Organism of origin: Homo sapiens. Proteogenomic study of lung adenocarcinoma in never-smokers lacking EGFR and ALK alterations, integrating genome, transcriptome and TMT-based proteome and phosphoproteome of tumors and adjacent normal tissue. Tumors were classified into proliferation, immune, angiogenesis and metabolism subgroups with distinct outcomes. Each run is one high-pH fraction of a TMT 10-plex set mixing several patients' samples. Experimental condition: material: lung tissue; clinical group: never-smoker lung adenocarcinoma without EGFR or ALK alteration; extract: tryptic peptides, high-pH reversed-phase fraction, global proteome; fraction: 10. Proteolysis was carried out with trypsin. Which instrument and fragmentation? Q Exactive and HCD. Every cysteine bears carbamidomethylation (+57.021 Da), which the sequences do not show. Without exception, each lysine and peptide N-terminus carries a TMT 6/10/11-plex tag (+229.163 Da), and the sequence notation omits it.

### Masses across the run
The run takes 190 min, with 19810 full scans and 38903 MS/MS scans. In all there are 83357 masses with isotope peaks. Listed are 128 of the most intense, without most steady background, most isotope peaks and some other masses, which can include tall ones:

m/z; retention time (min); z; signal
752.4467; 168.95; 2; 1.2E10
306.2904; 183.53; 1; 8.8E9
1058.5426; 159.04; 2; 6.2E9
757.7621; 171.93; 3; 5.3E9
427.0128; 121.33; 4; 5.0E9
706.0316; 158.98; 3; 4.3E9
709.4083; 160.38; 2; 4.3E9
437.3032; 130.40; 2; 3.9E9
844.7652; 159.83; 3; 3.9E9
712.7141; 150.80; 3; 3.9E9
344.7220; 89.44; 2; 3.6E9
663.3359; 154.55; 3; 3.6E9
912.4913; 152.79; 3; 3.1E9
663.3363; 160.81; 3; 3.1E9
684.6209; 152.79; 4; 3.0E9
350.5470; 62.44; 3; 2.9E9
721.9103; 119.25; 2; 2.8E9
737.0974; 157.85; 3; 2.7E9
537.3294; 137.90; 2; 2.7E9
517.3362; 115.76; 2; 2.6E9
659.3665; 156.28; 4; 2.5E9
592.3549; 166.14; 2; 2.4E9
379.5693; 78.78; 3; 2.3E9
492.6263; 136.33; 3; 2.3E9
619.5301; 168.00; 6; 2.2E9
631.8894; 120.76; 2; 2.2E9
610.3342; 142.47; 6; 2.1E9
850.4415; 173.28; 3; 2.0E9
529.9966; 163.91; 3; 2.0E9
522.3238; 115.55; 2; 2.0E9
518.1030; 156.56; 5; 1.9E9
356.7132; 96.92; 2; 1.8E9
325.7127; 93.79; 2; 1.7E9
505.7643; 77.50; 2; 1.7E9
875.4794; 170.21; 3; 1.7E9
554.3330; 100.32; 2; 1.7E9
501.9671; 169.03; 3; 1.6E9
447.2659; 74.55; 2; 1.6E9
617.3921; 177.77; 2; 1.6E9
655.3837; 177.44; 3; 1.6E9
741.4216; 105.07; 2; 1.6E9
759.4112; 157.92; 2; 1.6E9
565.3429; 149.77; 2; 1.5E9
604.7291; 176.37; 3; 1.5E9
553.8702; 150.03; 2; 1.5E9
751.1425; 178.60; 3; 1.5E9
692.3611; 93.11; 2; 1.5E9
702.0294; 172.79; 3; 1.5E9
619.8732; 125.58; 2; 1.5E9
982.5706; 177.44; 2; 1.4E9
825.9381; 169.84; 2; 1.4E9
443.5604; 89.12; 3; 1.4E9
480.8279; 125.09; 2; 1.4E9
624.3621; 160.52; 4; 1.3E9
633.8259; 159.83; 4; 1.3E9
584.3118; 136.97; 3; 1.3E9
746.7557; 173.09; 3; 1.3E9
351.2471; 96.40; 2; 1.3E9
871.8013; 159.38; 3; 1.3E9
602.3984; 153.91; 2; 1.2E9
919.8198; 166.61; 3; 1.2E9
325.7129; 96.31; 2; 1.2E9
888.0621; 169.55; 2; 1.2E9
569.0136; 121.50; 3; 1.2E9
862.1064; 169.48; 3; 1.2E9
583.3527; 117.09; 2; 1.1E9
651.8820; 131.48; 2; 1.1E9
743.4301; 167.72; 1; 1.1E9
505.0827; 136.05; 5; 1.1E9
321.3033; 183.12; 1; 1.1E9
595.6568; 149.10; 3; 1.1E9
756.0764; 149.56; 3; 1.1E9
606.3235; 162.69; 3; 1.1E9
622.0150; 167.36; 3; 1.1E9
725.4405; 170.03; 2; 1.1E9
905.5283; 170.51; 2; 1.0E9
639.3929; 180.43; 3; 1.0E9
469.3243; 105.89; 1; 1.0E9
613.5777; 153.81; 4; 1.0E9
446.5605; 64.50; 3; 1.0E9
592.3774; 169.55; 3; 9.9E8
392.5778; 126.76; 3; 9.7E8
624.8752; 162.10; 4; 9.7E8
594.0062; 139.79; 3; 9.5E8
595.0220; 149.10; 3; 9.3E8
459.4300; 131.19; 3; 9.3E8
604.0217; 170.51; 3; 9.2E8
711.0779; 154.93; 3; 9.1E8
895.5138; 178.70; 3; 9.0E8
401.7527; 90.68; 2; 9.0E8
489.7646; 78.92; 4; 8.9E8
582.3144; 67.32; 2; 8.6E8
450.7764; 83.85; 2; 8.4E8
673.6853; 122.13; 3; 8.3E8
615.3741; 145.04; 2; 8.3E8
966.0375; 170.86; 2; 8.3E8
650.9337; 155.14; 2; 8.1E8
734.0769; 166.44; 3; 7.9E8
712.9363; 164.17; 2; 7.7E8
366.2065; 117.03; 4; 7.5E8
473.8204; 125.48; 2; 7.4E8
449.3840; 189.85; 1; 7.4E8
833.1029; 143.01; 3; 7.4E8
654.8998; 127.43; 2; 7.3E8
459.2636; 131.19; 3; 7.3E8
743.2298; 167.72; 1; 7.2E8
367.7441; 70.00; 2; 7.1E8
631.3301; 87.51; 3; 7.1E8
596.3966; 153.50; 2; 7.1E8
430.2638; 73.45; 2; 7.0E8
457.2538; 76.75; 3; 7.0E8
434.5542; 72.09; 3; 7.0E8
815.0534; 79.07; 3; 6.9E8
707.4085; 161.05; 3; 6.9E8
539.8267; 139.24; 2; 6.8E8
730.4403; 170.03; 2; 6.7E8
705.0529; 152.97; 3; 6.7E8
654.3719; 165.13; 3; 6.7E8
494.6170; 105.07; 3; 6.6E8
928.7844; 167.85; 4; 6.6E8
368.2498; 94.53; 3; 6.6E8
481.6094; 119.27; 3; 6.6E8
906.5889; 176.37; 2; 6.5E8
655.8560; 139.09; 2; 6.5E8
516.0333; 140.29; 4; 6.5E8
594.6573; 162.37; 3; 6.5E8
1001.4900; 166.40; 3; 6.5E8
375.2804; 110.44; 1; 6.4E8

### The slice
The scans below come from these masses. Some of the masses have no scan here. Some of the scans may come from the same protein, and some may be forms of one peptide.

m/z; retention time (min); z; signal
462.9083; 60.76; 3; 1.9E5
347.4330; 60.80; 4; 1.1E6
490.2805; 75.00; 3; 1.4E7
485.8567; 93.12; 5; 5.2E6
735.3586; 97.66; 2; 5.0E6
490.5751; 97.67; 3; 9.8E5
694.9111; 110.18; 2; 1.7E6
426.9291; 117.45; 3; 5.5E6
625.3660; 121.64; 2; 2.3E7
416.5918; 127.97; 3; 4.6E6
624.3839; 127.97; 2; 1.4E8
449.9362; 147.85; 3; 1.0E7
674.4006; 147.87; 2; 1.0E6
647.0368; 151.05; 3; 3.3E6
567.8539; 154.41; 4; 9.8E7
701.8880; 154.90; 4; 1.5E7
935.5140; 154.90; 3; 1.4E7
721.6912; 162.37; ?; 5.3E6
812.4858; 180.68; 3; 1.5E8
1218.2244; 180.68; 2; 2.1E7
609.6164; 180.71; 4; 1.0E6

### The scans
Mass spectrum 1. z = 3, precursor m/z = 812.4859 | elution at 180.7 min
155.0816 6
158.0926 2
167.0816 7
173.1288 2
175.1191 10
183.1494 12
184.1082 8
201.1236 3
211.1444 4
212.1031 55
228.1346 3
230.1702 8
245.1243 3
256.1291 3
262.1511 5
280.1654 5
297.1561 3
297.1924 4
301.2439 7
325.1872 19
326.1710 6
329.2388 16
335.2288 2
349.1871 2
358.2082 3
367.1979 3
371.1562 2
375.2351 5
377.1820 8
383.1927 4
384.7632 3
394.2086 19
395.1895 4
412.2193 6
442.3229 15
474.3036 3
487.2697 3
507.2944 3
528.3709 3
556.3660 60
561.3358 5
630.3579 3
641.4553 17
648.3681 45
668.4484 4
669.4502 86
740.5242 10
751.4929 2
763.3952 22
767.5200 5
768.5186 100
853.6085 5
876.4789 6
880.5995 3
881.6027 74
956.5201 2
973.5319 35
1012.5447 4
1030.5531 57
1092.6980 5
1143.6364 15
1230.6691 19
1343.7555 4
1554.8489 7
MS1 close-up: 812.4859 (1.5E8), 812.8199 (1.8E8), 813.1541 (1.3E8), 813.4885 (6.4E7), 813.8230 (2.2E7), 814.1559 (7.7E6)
Assigned peaks:
| m/z | ion |
|---|---|
| 175.1191 | y1 |
| 262.1511 | y2 |
| 375.2351 | y3 |
| 474.3036 | y4 |
| 561.3358 | y5 |
| 648.3681 | y6 |
| 763.3952 | y7 |
| 876.4789 | y8 |
| 973.5319 | y9 |
| 487.2697 | y9++ |
| 1030.5531 | y10 |
| 1143.6364 | y11 |
| 1230.6691 | y12 |
| 1343.7555 | y13 |
| 1554.8489 | y15 |
| 329.2388 | b1 |
| 442.3229 | b2 |
| 556.3660 | b3 |
| 669.4502 | b4 |
| 768.5186 | b5 |
| 881.6027 | b6 |
| 1092.6980 | b8 |
| 158.0926 | y1-NH3 |
| 245.1243 | y2-NH3 |
| 358.2082 | y3-NH3 |
| 630.3579 | y6-H2O |
| 1012.5447 | y10-H2O |
| 751.4929 | b5-NH3 |
| 301.2439 | a1 |
| 528.3709 | a3 |
| 641.4553 | a4 |
| 740.5242 | a5 |
| 853.6085 | a6 |
| 155.0816 | internal-GP |
| 173.1288 | internal-LS-CO |
| 183.1494 | internal-LP-CO |
| 184.1082 | internal-PN-CO |
| 201.1236 | internal-LS |
| 211.1444 | internal-LP |
| 212.1031 | internal-PN |
| 228.1346 | internal-LN |
| 325.1872 | internal-LPN |
| 326.1710 | internal-PID |
| 383.1927 | internal-GPID |
| 412.2193 | internal-PNLS |
| 230.1702 | tag ion |
Peptide: VLNLVLPNLSLGPIDSSVLSR
Confidence in the match: secure
Protein: Monoglyceride lipase (MGLL, Q99685)

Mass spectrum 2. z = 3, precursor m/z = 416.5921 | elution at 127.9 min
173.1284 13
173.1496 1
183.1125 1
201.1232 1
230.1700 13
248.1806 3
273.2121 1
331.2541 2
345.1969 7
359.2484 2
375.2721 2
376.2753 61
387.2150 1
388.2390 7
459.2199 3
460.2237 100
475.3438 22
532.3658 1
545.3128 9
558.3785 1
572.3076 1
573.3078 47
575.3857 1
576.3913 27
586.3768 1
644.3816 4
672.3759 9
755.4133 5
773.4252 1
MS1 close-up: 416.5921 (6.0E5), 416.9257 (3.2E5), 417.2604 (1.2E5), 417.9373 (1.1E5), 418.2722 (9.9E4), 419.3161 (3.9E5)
Assigned peaks:
| m/z | ion |
|---|---|
| 376.2753 | y1 |
| 475.3438 | y2 |
| 576.3913 | y3 |
| 345.1969 | b1 |
| 460.2237 | b2 |
| 573.3078 | b3 |
| 672.3759 | b4 |
| 773.4252 | b5 |
| 359.2484 | y1-NH3 |
| 558.3785 | y3-H2O |
| 755.4133 | b5-H2O |
| 545.3128 | a3 |
| 644.3816 | a4 |
| 173.1284 | internal-VT-CO |
| 183.1125 | internal-VT-H2O |
| 201.1232 | internal-VT |
| 230.1700 | tag ion |
Peptide: DDLVTVK
Confidence in the match: secure
Protein: Dihydrolipoyllysine-residue succinyltransferase component of 2-oxoglutarate dehydrogenase complex, mitochondrial (DLST, P36957)

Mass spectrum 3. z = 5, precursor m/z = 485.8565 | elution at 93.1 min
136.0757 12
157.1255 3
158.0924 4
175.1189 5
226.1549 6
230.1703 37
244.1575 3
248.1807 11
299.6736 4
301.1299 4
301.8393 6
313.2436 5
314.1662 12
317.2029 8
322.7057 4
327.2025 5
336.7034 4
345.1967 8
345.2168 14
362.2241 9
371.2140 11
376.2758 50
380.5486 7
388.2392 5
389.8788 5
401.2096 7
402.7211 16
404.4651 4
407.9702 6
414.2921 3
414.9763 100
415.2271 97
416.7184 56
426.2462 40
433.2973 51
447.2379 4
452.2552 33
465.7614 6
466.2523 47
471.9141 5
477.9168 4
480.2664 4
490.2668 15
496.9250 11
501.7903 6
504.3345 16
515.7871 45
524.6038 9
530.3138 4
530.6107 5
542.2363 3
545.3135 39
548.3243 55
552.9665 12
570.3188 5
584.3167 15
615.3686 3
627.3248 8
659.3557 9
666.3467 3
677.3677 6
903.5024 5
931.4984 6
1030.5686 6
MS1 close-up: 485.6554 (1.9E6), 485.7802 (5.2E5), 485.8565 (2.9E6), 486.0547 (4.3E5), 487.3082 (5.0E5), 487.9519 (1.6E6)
Assigned peaks:
| m/z | ion |
|---|---|
| 376.2758 | y1 |
| 433.2973 | y2 |
| 548.3243 | y3 |
| 677.3677 | y4 |
| 336.7034 | b4++ |
| 416.7184 | b5++ |
| 931.4984 | b6 |
| 466.2523 | b6++ |
| 1030.5686 | b7 |
| 515.7871 | b7++ |
| 584.3167 | b8++ |
| 389.8788 | b8+++ |
| 477.9168 | b10+++ |
| 496.9250 | b11+++ |
| 530.3138 | y3-H2O |
| 659.3557 | y4-H2O |
| 903.5024 | a6 |
| 136.0757 | immonium Y |
| 230.1703 | tag ion |
Peptide: RGQTCVVHYTGM[+15.9949]LEDGK
Confidence in the match: probable
Protein: Peptidyl-prolyl cis-trans isomerase FKBP1A (FKBP1A, P62942)

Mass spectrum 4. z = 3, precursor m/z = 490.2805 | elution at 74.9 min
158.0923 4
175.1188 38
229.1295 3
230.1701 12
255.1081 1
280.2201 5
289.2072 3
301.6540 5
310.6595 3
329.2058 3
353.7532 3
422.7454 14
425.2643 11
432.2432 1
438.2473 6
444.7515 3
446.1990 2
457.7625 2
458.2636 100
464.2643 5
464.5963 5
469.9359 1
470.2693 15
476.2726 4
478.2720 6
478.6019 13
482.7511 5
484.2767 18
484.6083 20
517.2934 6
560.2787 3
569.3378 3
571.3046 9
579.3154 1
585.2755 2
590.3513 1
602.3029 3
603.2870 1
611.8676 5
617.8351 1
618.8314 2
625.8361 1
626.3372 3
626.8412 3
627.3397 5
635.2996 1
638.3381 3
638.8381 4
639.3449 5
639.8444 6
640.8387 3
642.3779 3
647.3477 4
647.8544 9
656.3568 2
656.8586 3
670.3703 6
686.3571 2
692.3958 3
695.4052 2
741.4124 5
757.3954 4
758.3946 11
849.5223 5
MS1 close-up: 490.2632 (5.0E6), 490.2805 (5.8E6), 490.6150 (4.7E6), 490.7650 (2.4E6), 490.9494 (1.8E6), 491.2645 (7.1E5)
Assigned peaks:
| m/z | ion |
|---|---|
| 175.1188 | y1 |
| 310.6595 | y5++ |
| 849.5223 | b3 |
| 425.2643 | b3++ |
| 590.3513 | b6++ |
| 647.8544 | b7++ |
| 158.0923 | y1-NH3 |
| 602.3029 | y5-H2O |
| 603.2870 | y5-NH3 |
| 301.6540 | y5-H2O++ |
| 639.3449 | b7-NH3++ |
| 484.2767 | parent-H2O+++ |
| 484.6083 | parent-NH3+++ |
| 446.1990 | internal-DSSR |
| 230.1701 | tag ion |
| 639.8444 | b7-NH3++ iso1 |
Peptide: KFDSSRDR
Confidence in the match: favoured
Protein: Peptidyl-prolyl cis-trans isomerase FKBP1A (FKBP1A, P62942) (or a close relative), if the peptide is right

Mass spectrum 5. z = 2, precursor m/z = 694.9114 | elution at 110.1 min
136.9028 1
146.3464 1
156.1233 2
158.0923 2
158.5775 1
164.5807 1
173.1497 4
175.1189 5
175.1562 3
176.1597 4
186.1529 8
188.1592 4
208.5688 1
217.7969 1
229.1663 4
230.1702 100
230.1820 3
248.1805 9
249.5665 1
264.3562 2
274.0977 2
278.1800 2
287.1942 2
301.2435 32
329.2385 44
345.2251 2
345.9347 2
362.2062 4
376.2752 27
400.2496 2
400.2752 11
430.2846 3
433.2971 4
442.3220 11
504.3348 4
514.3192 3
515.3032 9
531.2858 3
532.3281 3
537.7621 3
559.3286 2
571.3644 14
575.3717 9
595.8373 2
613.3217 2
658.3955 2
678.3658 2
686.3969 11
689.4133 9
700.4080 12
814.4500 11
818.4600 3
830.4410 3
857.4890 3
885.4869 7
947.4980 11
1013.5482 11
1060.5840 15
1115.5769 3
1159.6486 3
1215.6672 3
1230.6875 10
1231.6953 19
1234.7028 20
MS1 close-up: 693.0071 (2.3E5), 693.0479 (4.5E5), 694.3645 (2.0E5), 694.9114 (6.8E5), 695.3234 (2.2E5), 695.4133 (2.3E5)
Assigned peaks:
| m/z | ion |
|---|---|
| 376.2752 | y1 |
| 504.3348 | y2 |
| 575.3717 | y3 |
| 689.4133 | y4 |
| 818.4600 | y5 |
| 947.4980 | y6 |
| 1060.5840 | y7 |
| 329.2385 | b1 |
| 442.3220 | b2 |
| 571.3644 | b3 |
| 700.4080 | b4 |
| 814.4500 | b5 |
| 885.4869 | b6 |
| 1013.5482 | b7 |
| 301.2435 | a1 |
| 857.4890 | a6 |
| 686.3969 | parent-NH3++ |
| 230.1702 | tag ion |
Peptide: VLEENAQK
Confidence in the match: secure
Protein: Vam6/Vps39-like protein (VPS39, Q96JC1)

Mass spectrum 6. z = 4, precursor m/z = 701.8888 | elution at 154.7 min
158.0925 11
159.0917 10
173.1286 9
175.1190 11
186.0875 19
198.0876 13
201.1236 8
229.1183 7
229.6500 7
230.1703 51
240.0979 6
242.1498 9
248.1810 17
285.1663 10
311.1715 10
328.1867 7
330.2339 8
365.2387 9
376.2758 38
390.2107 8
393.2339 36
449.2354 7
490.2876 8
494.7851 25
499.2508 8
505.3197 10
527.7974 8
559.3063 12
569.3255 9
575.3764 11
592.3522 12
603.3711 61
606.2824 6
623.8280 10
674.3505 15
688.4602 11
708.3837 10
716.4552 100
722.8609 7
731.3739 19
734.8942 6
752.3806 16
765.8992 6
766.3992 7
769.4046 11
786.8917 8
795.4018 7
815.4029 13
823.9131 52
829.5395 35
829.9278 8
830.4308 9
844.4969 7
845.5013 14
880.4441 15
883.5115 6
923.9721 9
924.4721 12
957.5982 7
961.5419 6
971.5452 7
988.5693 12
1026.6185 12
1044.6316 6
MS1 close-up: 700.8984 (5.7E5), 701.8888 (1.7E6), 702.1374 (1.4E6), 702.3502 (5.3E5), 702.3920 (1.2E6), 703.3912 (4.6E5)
Assigned peaks:
| m/z | ion |
|---|---|
| 376.2758 | y1 |
| 505.3197 | y2 |
| 988.5693 | y6 |
| 494.7851 | y6++ |
| 559.3063 | y7++ |
| 623.8280 | y8++ |
| 674.3505 | y9++ |
| 731.3739 | y10++ |
| 795.4018 | y11++ |
| 823.9131 | y12++ |
| 923.9721 | y14++ |
| 393.2339 | b1 |
| 490.2876 | b2 |
| 603.3711 | b3 |
| 716.4552 | b4 |
| 829.5395 | b5 |
| 957.5982 | b6 |
| 1044.6316 | b7 |
| 971.5452 | y6-NH3 |
| 722.8609 | y10-NH3++ |
| 786.8917 | y11-NH3++ |
| 815.4029 | y12-NH3++ |
| 1026.6185 | b7-H2O |
| 365.2387 | a1 |
| 575.3764 | a3 |
| 688.4602 | a4 |
| 158.0925 | internal-GQ-CO |
| 173.1286 | internal-SI-CO |
| 186.0875 | internal-GQ |
| 201.1236 | internal-SI |
| 242.1498 | internal-LQ |
| 230.1703 | tag ion |
| 924.4721 | y14++ iso1 |
Peptide: YPLLLQSIGQNTEEPTEREK selected as M+1
Confidence in the match: secure
Protein: Rho guanine nucleotide exchange factor 1 (ARHGEF1, Q92888)

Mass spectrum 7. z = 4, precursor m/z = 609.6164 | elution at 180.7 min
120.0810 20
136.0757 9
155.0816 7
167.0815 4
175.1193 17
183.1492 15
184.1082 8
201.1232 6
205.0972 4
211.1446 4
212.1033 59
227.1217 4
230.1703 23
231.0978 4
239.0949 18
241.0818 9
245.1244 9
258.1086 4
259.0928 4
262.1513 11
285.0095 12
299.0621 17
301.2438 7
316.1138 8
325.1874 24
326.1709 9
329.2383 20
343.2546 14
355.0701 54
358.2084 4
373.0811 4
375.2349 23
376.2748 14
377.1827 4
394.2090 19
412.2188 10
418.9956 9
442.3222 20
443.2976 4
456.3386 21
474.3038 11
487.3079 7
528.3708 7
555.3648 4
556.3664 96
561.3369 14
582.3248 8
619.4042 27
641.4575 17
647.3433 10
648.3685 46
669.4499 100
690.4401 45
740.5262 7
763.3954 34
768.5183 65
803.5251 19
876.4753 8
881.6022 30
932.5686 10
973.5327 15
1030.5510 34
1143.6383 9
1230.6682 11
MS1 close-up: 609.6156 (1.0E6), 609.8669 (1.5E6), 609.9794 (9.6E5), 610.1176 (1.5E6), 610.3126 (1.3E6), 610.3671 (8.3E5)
Same neutral mass as scan 1, in a different charge state and at about the same time. The peaks in common include scan 1's y5, y6, y7, y8, y9, y10, y11 and y12.
Assigned peaks:
| m/z | ion |
|---|---|
| 175.1193 | y1 |
| 262.1513 | y2 |
| 375.2349 | y3 |
| 474.3038 | y4 |
| 561.3369 | y5 |
| 648.3685 | y6 |
| 763.3954 | y7 |
| 876.4753 | y8 |
| 973.5327 | y9 |
| 1030.5510 | y10 |
| 1143.6383 | y11 |
| 1230.6682 | y12 |
| 329.2383 | b1 |
| 442.3222 | b2 |
| 556.3664 | b3 |
| 669.4499 | b4 |
| 768.5183 | b5 |
| 881.6022 | b6 |
| 245.1244 | y2-NH3 |
| 358.2084 | y3-NH3 |
| 301.2438 | a1 |
| 528.3708 | a3 |
| 641.4575 | a4 |
| 740.5262 | a5 |
| 155.0816 | internal-GP |
| 183.1492 | internal-LP-CO |
| 184.1082 | internal-PN-CO |
| 201.1232 | internal-LS |
| 211.1446 | internal-LP |
| 212.1033 | internal-PN |
| 325.1874 | internal-LPN |
| 326.1709 | internal-PID |
| 412.2188 | internal-PNLS |
| 582.3248 | internal-PNLSLG |
| 230.1703 | tag ion |
Peptide: VLNLVLPNLSLGPIDSSVLSR
Confidence in the match: secure
Protein: Monoglyceride lipase (MGLL, Q99685)

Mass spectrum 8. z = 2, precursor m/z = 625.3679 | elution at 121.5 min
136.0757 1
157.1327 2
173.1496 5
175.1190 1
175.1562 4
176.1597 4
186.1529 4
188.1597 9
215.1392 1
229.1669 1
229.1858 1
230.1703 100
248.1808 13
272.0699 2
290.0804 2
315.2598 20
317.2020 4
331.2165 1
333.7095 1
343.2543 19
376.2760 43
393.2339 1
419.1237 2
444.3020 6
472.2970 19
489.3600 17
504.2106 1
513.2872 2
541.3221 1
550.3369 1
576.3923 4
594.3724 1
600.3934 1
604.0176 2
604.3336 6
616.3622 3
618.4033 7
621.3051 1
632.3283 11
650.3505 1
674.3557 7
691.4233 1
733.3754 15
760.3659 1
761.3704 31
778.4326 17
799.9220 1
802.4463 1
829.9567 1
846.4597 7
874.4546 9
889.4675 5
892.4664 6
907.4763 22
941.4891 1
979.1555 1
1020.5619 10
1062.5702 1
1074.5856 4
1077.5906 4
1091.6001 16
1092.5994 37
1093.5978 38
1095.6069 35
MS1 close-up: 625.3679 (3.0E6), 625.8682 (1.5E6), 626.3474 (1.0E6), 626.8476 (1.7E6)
Assigned peaks: none made
Peptide: none found

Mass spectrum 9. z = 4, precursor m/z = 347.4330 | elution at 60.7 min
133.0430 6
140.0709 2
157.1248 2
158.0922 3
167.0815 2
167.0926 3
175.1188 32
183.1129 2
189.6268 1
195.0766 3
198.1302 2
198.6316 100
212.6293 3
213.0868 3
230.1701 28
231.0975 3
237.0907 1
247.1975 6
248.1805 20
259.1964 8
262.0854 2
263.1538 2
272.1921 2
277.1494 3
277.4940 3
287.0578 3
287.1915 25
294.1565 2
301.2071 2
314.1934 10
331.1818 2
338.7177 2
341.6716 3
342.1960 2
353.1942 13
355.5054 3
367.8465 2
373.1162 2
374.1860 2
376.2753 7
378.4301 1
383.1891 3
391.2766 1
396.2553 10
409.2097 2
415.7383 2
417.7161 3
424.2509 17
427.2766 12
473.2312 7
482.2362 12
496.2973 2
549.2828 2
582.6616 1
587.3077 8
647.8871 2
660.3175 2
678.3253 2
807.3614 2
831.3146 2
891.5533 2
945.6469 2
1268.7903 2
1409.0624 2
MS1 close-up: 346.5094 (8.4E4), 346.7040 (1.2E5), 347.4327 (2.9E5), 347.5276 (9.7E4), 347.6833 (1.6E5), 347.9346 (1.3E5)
Assigned peaks:
| m/z | ion |
|---|---|
| 175.1188 | y1 |
| 353.1942 | y5++ |
| 417.7161 | y6++ |
| 482.2362 | y7++ |
| 287.1915 | b1 |
| 424.2509 | b2 |
| 212.6293 | b2++ |
| 277.1494 | b3++ |
| 341.6716 | b4++ |
| 158.0922 | y1-NH3 |
| 314.1934 | y2-NH3 |
| 427.2766 | y3-NH3 |
| 587.3077 | y4-NH3 |
| 294.1565 | y4-NH3++ |
| 473.2312 | y7-H2O++ |
| 383.1891 | b5-H2O++ |
| 259.1964 | a1 |
| 396.2553 | a2 |
| 213.0868 | internal-ET-H2O |
| 231.0975 | internal-ET |
| 262.0854 | internal-TC |
| 133.0430 | immonium C(cam) |
| 230.1701 | tag ion |
Peptide: GHEETCIRR
Confidence in the match: secure
Protein: Cerebellar degeneration-related protein 2 (CDR2, Q01850)

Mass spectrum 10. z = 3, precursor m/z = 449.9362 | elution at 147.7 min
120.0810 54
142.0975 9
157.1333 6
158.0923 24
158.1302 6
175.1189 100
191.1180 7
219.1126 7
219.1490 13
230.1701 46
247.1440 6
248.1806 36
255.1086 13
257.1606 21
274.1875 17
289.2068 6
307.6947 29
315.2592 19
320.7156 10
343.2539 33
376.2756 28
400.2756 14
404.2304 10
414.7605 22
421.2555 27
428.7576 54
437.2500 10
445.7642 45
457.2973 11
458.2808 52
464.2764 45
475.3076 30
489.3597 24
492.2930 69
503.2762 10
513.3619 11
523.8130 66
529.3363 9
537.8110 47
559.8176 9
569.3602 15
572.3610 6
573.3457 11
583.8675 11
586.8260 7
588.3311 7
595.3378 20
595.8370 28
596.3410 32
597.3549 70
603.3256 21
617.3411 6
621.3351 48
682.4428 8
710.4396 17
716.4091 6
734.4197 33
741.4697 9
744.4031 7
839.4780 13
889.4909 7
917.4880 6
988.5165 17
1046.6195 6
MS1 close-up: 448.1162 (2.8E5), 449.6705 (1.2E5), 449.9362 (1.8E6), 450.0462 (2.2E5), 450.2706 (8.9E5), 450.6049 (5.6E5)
Assigned peaks:
| m/z | ion |
|---|---|
| 175.1189 | y1 |
| 274.1875 | y2 |
| 421.2555 | y3 |
| 492.2930 | y4 |
| 621.3351 | y5 |
| 734.4197 | y6 |
| 445.7642 | y7++ |
| 503.2762 | y8++ |
| 343.2539 | b1 |
| 458.2808 | b2 |
| 307.6947 | b3++ |
| 428.7576 | b5++ |
| 464.2764 | b6++ |
| 537.8110 | b7++ |
| 158.0923 | y1-NH3 |
| 257.1606 | y2-NH3 |
| 404.2304 | y3-NH3 |
| 603.3256 | y5-H2O |
| 716.4091 | y6-H2O |
| 437.2500 | y7-NH3++ |
| 988.5165 | y8-NH3 |
| 597.3549 | b3-NH3 |
| 710.4396 | b4-NH3 |
| 839.4780 | b5-NH3 |
| 315.2592 | a1 |
| 191.1180 | internal-AF-CO |
| 219.1126 | internal-AF |
| 219.1490 | internal-FV-CO |
| 247.1440 | internal-FV |
| 120.0810 | immonium F |
| 230.1701 | tag ion |
Peptide: IDRLEAFVR
Confidence in the match: secure
Protein: Biogenesis of lysosome-related organelles complex 1 subunit 4 (BLOC1S4, Q9NUP1)

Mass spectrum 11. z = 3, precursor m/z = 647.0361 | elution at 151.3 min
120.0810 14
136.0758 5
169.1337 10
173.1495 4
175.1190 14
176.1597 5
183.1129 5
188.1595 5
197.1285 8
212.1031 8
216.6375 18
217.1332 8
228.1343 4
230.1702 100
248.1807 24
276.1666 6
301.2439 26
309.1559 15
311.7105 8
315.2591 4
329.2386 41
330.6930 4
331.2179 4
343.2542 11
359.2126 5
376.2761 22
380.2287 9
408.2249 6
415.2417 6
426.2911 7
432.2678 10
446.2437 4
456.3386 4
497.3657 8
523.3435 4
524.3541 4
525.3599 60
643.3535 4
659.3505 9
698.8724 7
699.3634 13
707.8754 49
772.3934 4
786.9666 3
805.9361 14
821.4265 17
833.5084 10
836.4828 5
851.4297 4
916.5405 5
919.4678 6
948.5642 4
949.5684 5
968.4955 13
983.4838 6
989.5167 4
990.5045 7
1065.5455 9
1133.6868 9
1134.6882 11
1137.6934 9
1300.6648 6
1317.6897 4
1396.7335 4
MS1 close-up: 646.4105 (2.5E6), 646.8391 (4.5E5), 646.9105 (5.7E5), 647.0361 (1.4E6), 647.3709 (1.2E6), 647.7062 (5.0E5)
Assigned peaks:
| m/z | ion |
|---|---|
| 175.1190 | y1 |
| 276.1666 | y2 |
| 432.2678 | y3 |
| 216.6375 | y3++ |
| 330.6930 | y5++ |
| 1317.6897 | y11 |
| 659.3505 | y11++ |
| 707.8754 | y12++ |
| 805.9361 | y14++ |
| 329.2386 | b1 |
| 426.2911 | b2 |
| 525.3599 | b3 |
| 833.5084 | b6 |
| 415.2417 | y3-NH3 |
| 643.3535 | y5-NH3 |
| 772.3934 | y6-NH3 |
| 919.4678 | y7-NH3 |
| 989.5167 | y8-H2O |
| 990.5045 | y8-NH3 |
| 1300.6648 | y11-NH3 |
| 1396.7335 | y12-H2O |
| 698.8724 | y12-H2O++ |
| 699.3634 | y12-NH3++ |
| 301.2439 | a1 |
| 497.3657 | a3 |
| 169.1337 | internal-PV-CO |
| 197.1285 | internal-PV |
| 212.1031 | internal-PN |
| 309.1559 | internal-PPN |
| 408.2249 | internal-VPPN |
| 120.0810 | immonium F |
| 230.1702 | tag ion |
Peptide: VPVPPNVAFELDRTR
Confidence in the match: secure
Protein: Rho guanine nucleotide exchange factor 1 (ARHGEF1, Q92888)

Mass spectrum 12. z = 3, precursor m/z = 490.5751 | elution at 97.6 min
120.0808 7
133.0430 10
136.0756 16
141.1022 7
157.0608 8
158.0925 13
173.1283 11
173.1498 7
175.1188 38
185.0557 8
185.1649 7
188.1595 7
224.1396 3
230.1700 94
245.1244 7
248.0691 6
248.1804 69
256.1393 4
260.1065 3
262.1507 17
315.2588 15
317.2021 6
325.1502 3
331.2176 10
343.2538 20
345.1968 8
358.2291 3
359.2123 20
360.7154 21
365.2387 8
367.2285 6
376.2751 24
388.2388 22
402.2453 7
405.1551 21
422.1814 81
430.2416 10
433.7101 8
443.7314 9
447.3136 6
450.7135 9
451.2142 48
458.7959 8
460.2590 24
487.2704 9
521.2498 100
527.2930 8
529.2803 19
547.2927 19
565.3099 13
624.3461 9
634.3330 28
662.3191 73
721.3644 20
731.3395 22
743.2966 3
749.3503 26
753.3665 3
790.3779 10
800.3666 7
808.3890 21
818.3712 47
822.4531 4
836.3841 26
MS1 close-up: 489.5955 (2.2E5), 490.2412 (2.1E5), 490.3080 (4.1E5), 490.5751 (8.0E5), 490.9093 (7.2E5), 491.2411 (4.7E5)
Assigned peaks:
| m/z | ion |
|---|---|
| 175.1188 | y1 |
| 262.1507 | y2 |
| 422.1814 | y3 |
| 521.2498 | y4 |
| 634.3330 | y5 |
| 721.3644 | y6 |
| 359.2123 | b1 |
| 460.2590 | b2 |
| 547.2927 | b3 |
| 662.3191 | b4 |
| 749.3503 | b5 |
| 836.3841 | b6 |
| 158.0925 | y1-NH3 |
| 245.1244 | y2-NH3 |
| 405.1551 | y3-NH3 |
| 529.2803 | b3-H2O |
| 731.3395 | b5-H2O |
| 818.3712 | b6-H2O |
| 331.2176 | a1 |
| 808.3890 | a6 |
| 248.0691 | internal-CS |
| 260.1065 | internal-VC |
| 133.0430 | immonium C(cam) |
| 230.1700 | tag ion |
Peptide: ETSDSSLVCSR
Confidence in the match: secure
Protein: EGF domain-specific O-linked N-acetylglucosamine transferase (EOGT, Q5NDL2)

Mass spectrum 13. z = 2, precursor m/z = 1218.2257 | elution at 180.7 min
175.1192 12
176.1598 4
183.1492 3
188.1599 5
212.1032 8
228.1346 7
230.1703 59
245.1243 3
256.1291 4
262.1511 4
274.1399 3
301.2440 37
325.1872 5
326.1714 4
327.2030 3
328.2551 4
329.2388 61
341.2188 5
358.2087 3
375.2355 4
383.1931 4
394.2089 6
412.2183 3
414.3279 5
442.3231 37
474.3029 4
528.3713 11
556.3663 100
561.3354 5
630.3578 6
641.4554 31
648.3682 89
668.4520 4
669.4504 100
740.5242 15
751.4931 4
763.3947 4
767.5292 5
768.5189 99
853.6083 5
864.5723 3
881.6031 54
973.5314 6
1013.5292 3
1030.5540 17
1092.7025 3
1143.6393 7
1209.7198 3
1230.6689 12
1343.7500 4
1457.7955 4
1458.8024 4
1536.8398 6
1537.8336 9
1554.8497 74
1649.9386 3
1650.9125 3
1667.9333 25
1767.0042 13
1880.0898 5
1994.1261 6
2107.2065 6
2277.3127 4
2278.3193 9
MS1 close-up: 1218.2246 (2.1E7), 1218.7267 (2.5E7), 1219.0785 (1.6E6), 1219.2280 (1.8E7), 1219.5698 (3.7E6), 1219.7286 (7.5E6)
Same neutral mass as scan 7, in a different charge state and at about the same time. Shared peaks include scan 7's y4, y5, y6, y7, y9, y10, y11 and y12.
Assigned peaks:
| m/z | ion |
|---|---|
| 175.1192 | y1 |
| 262.1511 | y2 |
| 375.2355 | y3 |
| 474.3029 | y4 |
| 561.3354 | y5 |
| 648.3682 | y6 |
| 763.3947 | y7 |
| 973.5314 | y9 |
| 1030.5540 | y10 |
| 1143.6393 | y11 |
| 1230.6689 | y12 |
| 1343.7500 | y13 |
| 1457.7955 | y14 |
| 1554.8497 | y15 |
| 1667.9333 | y16 |
| 1767.0042 | y17 |
| 1880.0898 | y18 |
| 1994.1261 | y19 |
| 2107.2065 | y20 |
| 329.2388 | b1 |
| 442.3231 | b2 |
| 556.3663 | b3 |
| 669.4504 | b4 |
| 768.5189 | b5 |
| 881.6031 | b6 |
| 1092.7025 | b8 |
| 245.1243 | y2-NH3 |
| 358.2087 | y3-NH3 |
| 630.3578 | y6-H2O |
| 1013.5292 | y10-NH3 |
| 1536.8398 | y15-H2O |
| 1537.8336 | y15-NH3 |
| 1650.9125 | y16-NH3 |
| 751.4931 | b5-NH3 |
| 864.5723 | b6-NH3 |
| 301.2440 | a1 |
| 414.3279 | a2 |
| 528.3713 | a3 |
| 641.4554 | a4 |
| 740.5242 | a5 |
| 853.6083 | a6 |
| 1209.7198 | parent-NH3++ |
| 212.1032 | internal-PN |
| 228.1346 | internal-LN |
| 256.1291 | internal-SSV-H2O |
| 274.1399 | internal-SSV |
| 325.1872 | internal-LPN |
| 326.1714 | internal-PID |
| 327.2030 | internal-NLV |
| 341.2188 | internal-LNL |
| 383.1931 | internal-GPID |
| 412.2183 | internal-PNLS |
| 230.1703 | tag ion |
| 1458.8024 | y14 iso1 |
Peptide: VLNLVLPNLSLGPIDSSVLSR
Confidence in the match: secure
Protein: Monoglyceride lipase (MGLL, Q99685)

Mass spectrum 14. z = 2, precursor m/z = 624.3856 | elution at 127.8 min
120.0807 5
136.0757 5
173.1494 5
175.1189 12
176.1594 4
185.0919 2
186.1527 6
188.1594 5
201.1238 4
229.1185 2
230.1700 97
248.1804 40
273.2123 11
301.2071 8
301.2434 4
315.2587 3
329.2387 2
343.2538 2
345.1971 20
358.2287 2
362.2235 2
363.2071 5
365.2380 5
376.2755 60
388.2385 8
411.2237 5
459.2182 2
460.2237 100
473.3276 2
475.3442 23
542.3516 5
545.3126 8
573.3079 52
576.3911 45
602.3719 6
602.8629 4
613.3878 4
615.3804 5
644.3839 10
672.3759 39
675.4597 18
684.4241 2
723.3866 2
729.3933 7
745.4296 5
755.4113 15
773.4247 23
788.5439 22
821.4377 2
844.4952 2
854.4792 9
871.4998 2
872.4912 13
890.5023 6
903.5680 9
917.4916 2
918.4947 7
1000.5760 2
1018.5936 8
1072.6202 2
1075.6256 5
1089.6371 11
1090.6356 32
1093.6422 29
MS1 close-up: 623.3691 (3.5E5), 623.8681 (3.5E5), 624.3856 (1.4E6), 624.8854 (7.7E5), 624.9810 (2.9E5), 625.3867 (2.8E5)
Same neutral mass as scan 2, at another charge and at about the same time. Recurring here: scan 2's b1, b2, b3, b4, b5, y1, y2 and y3.
Assigned peaks:
| m/z | ion |
|---|---|
| 376.2755 | y1 |
| 475.3442 | y2 |
| 576.3911 | y3 |
| 675.4597 | y4 |
| 788.5439 | y5 |
| 903.5680 | y6 |
| 345.1971 | b1 |
| 460.2237 | b2 |
| 573.3079 | b3 |
| 672.3759 | b4 |
| 773.4247 | b5 |
| 872.4912 | b6 |
| 755.4113 | b5-H2O |
| 854.4792 | b6-H2O |
| 545.3126 | a3 |
| 644.3839 | a4 |
| 745.4296 | a5 |
| 844.4952 | a6 |
| 615.3804 | parent-H2O++ |
| 201.1238 | internal-VT |
| 229.1185 | internal-DL |
| 230.1700 | tag ion |
Peptide: DDLVTVK
Confidence in the match: secure
Protein: Dihydrolipoyllysine-residue succinyltransferase component of 2-oxoglutarate dehydrogenase complex, mitochondrial (DLST, P36957)

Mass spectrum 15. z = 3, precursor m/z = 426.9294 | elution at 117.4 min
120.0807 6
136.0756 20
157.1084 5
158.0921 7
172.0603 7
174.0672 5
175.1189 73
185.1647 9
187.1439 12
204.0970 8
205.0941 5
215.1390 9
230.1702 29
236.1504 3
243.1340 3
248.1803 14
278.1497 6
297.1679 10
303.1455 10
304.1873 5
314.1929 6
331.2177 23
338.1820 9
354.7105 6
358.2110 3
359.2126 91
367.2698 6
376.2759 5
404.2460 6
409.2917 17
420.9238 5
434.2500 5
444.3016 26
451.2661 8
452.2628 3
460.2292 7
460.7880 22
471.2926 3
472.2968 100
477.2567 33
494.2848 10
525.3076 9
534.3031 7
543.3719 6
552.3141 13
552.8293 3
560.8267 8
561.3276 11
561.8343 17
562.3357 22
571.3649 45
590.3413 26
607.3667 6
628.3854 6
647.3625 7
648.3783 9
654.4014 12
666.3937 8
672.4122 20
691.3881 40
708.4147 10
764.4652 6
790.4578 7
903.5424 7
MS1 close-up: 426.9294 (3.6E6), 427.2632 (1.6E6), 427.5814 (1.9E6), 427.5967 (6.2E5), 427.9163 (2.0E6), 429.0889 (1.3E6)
Assigned peaks:
| m/z | ion |
|---|---|
| 175.1189 | y1 |
| 331.2177 | y2 |
| 494.2848 | y3 |
| 607.3667 | y4 |
| 304.1873 | y4++ |
| 708.4147 | y5 |
| 354.7105 | y5++ |
| 404.2460 | y6++ |
| 460.7880 | y7++ |
| 359.2126 | b1 |
| 472.2968 | b2 |
| 571.3649 | b3 |
| 672.4122 | b4 |
| 552.8293 | b7++ |
| 157.1084 | y1-H2O |
| 158.0921 | y1-NH3 |
| 314.1929 | y2-NH3 |
| 477.2567 | y3-NH3 |
| 590.3413 | y4-NH3 |
| 691.3881 | y5-NH3 |
| 790.4578 | y6-NH3 |
| 903.5424 | y7-NH3 |
| 654.4014 | b4-H2O |
| 444.3016 | a2 |
| 543.3719 | a3 |
| 420.9238 | parent-H2O+++ |
| 187.1439 | internal-TL-CO |
| 215.1390 | internal-TL |
| 534.3031 | internal-TLYR |
| 136.0756 | immonium Y |
| 230.1702 | tag ion |
Peptide: ELVTLYRR
Confidence in the match: secure
Protein: Pleckstrin homology domain-containing family O member 2 (PLEKHO2, Q8TD55)

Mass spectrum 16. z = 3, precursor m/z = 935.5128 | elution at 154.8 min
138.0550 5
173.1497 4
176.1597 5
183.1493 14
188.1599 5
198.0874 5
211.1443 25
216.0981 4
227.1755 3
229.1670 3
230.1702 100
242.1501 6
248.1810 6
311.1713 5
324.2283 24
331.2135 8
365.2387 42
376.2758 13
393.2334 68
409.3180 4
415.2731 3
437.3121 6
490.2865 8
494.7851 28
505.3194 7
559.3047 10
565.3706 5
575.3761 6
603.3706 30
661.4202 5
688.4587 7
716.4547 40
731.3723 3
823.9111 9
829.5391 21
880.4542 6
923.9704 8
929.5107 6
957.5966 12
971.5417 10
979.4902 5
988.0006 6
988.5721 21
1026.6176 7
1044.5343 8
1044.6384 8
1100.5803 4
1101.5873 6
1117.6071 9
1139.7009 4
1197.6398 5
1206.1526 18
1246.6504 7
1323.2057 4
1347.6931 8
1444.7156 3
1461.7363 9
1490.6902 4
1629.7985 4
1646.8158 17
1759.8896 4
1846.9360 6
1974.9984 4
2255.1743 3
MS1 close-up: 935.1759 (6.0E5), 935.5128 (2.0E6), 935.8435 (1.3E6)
Assigned peaks:
| m/z | ion |
|---|---|
| 376.2758 | y1 |
| 505.3194 | y2 |
| 661.4202 | y3 |
| 331.2135 | y3++ |
| 988.5721 | y6 |
| 494.7851 | y6++ |
| 1117.6071 | y7 |
| 559.3047 | y7++ |
| 1246.6504 | y8 |
| 1347.6931 | y9 |
| 1461.7363 | y10 |
| 731.3723 | y10++ |
| 1646.8158 | y12 |
| 823.9111 | y12++ |
| 1759.8896 | y13 |
| 880.4542 | y13++ |
| 1846.9360 | y14 |
| 923.9704 | y14++ |
| 1974.9984 | y15 |
| 988.0006 | y15++ |
| 1044.5343 | y16++ |
| 1206.1526 | y19++ |
| 393.2334 | b1 |
| 490.2865 | b2 |
| 603.3706 | b3 |
| 716.4547 | b4 |
| 829.5391 | b5 |
| 957.5966 | b6 |
| 1044.6384 | b7 |
| 971.5417 | y6-NH3 |
| 1100.5803 | y7-NH3 |
| 1444.7156 | y10-NH3 |
| 1629.7985 | y12-NH3 |
| 979.4902 | y15-NH3++ |
| 1197.6398 | y19-NH3++ |
| 1026.6176 | b7-H2O |
| 1139.7009 | b8-H2O |
| 365.2387 | a1 |
| 575.3761 | a3 |
| 688.4587 | a4 |
| 929.5107 | parent-NH3+++ |
| 183.1493 | internal-PL-CO |
| 198.0874 | internal-QS-H2O |
| 211.1443 | internal-PL |
| 216.0981 | internal-QS |
| 227.1755 | internal-LL |
| 242.1501 | internal-LQ |
| 324.2283 | internal-PLL |
| 437.3121 | internal-PLLL |
| 565.3706 | internal-PLLLQ |
| 230.1702 | tag ion |
| 1101.5873 | y7-NH3 iso1 |
Peptide: YPLLLQSIGQNTEEPTEREK selected as M+1
Confidence in the match: secure
Protein: Rho guanine nucleotide exchange factor 1 (ARHGEF1, Q92888)

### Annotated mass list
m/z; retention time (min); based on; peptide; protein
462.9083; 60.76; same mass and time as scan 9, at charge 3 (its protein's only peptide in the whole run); GHEETCIRR; CDR2 (rests on one peptide)
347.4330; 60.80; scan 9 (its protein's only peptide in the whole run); GHEETCIRR; CDR2 (rests on one peptide)
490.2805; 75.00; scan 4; KFDSSRDR (uncertain); FKBP1A (or a close relative), if the peptide is right
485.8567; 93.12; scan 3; RGQTCVVHYTGM[+15.9949]LEDGK; FKBP1A
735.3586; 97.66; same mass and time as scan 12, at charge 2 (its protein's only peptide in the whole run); ETSDSSLVCSR; EOGT (rests on one peptide)
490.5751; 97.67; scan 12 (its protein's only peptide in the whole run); ETSDSSLVCSR; EOGT (rests on one peptide)
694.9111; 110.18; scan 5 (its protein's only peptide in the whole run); VLEENAQK; VPS39 (rests on one peptide)
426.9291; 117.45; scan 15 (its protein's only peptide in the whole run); ELVTLYRR; PLEKHO2 (rests on one peptide)
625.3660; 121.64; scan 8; unassigned; -
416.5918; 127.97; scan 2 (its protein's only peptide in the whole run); DDLVTVK; DLST (rests on one peptide)
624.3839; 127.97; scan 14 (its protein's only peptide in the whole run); DDLVTVK; DLST (rests on one peptide)
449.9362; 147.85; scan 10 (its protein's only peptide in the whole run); IDRLEAFVR; BLOC1S4 (rests on one peptide)
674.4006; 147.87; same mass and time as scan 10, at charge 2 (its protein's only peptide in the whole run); IDRLEAFVR; BLOC1S4 (rests on one peptide)
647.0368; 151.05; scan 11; VPVPPNVAFELDRTR; ARHGEF1
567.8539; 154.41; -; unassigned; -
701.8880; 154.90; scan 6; YPLLLQSIGQNTEEPTEREK selected as M+1; ARHGEF1
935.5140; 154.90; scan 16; YPLLLQSIGQNTEEPTEREK selected as M+1; ARHGEF1
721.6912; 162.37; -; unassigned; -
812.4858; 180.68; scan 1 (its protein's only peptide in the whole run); VLNLVLPNLSLGPIDSSVLSR; MGLL (rests on one peptide)
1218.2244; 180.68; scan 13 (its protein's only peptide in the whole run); VLNLVLPNLSLGPIDSSVLSR; MGLL (rests on one peptide)
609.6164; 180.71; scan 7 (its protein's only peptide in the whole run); VLNLVLPNLSLGPIDSSVLSR; MGLL (rests on one peptide)

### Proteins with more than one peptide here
- Scans 6, 11 and 16: 2 peptides of Rho guanine nucleotide exchange factor 1 (ARHGEF1, Q92888). These scans cover residues 112-126 and 568-587 of its 912 residues.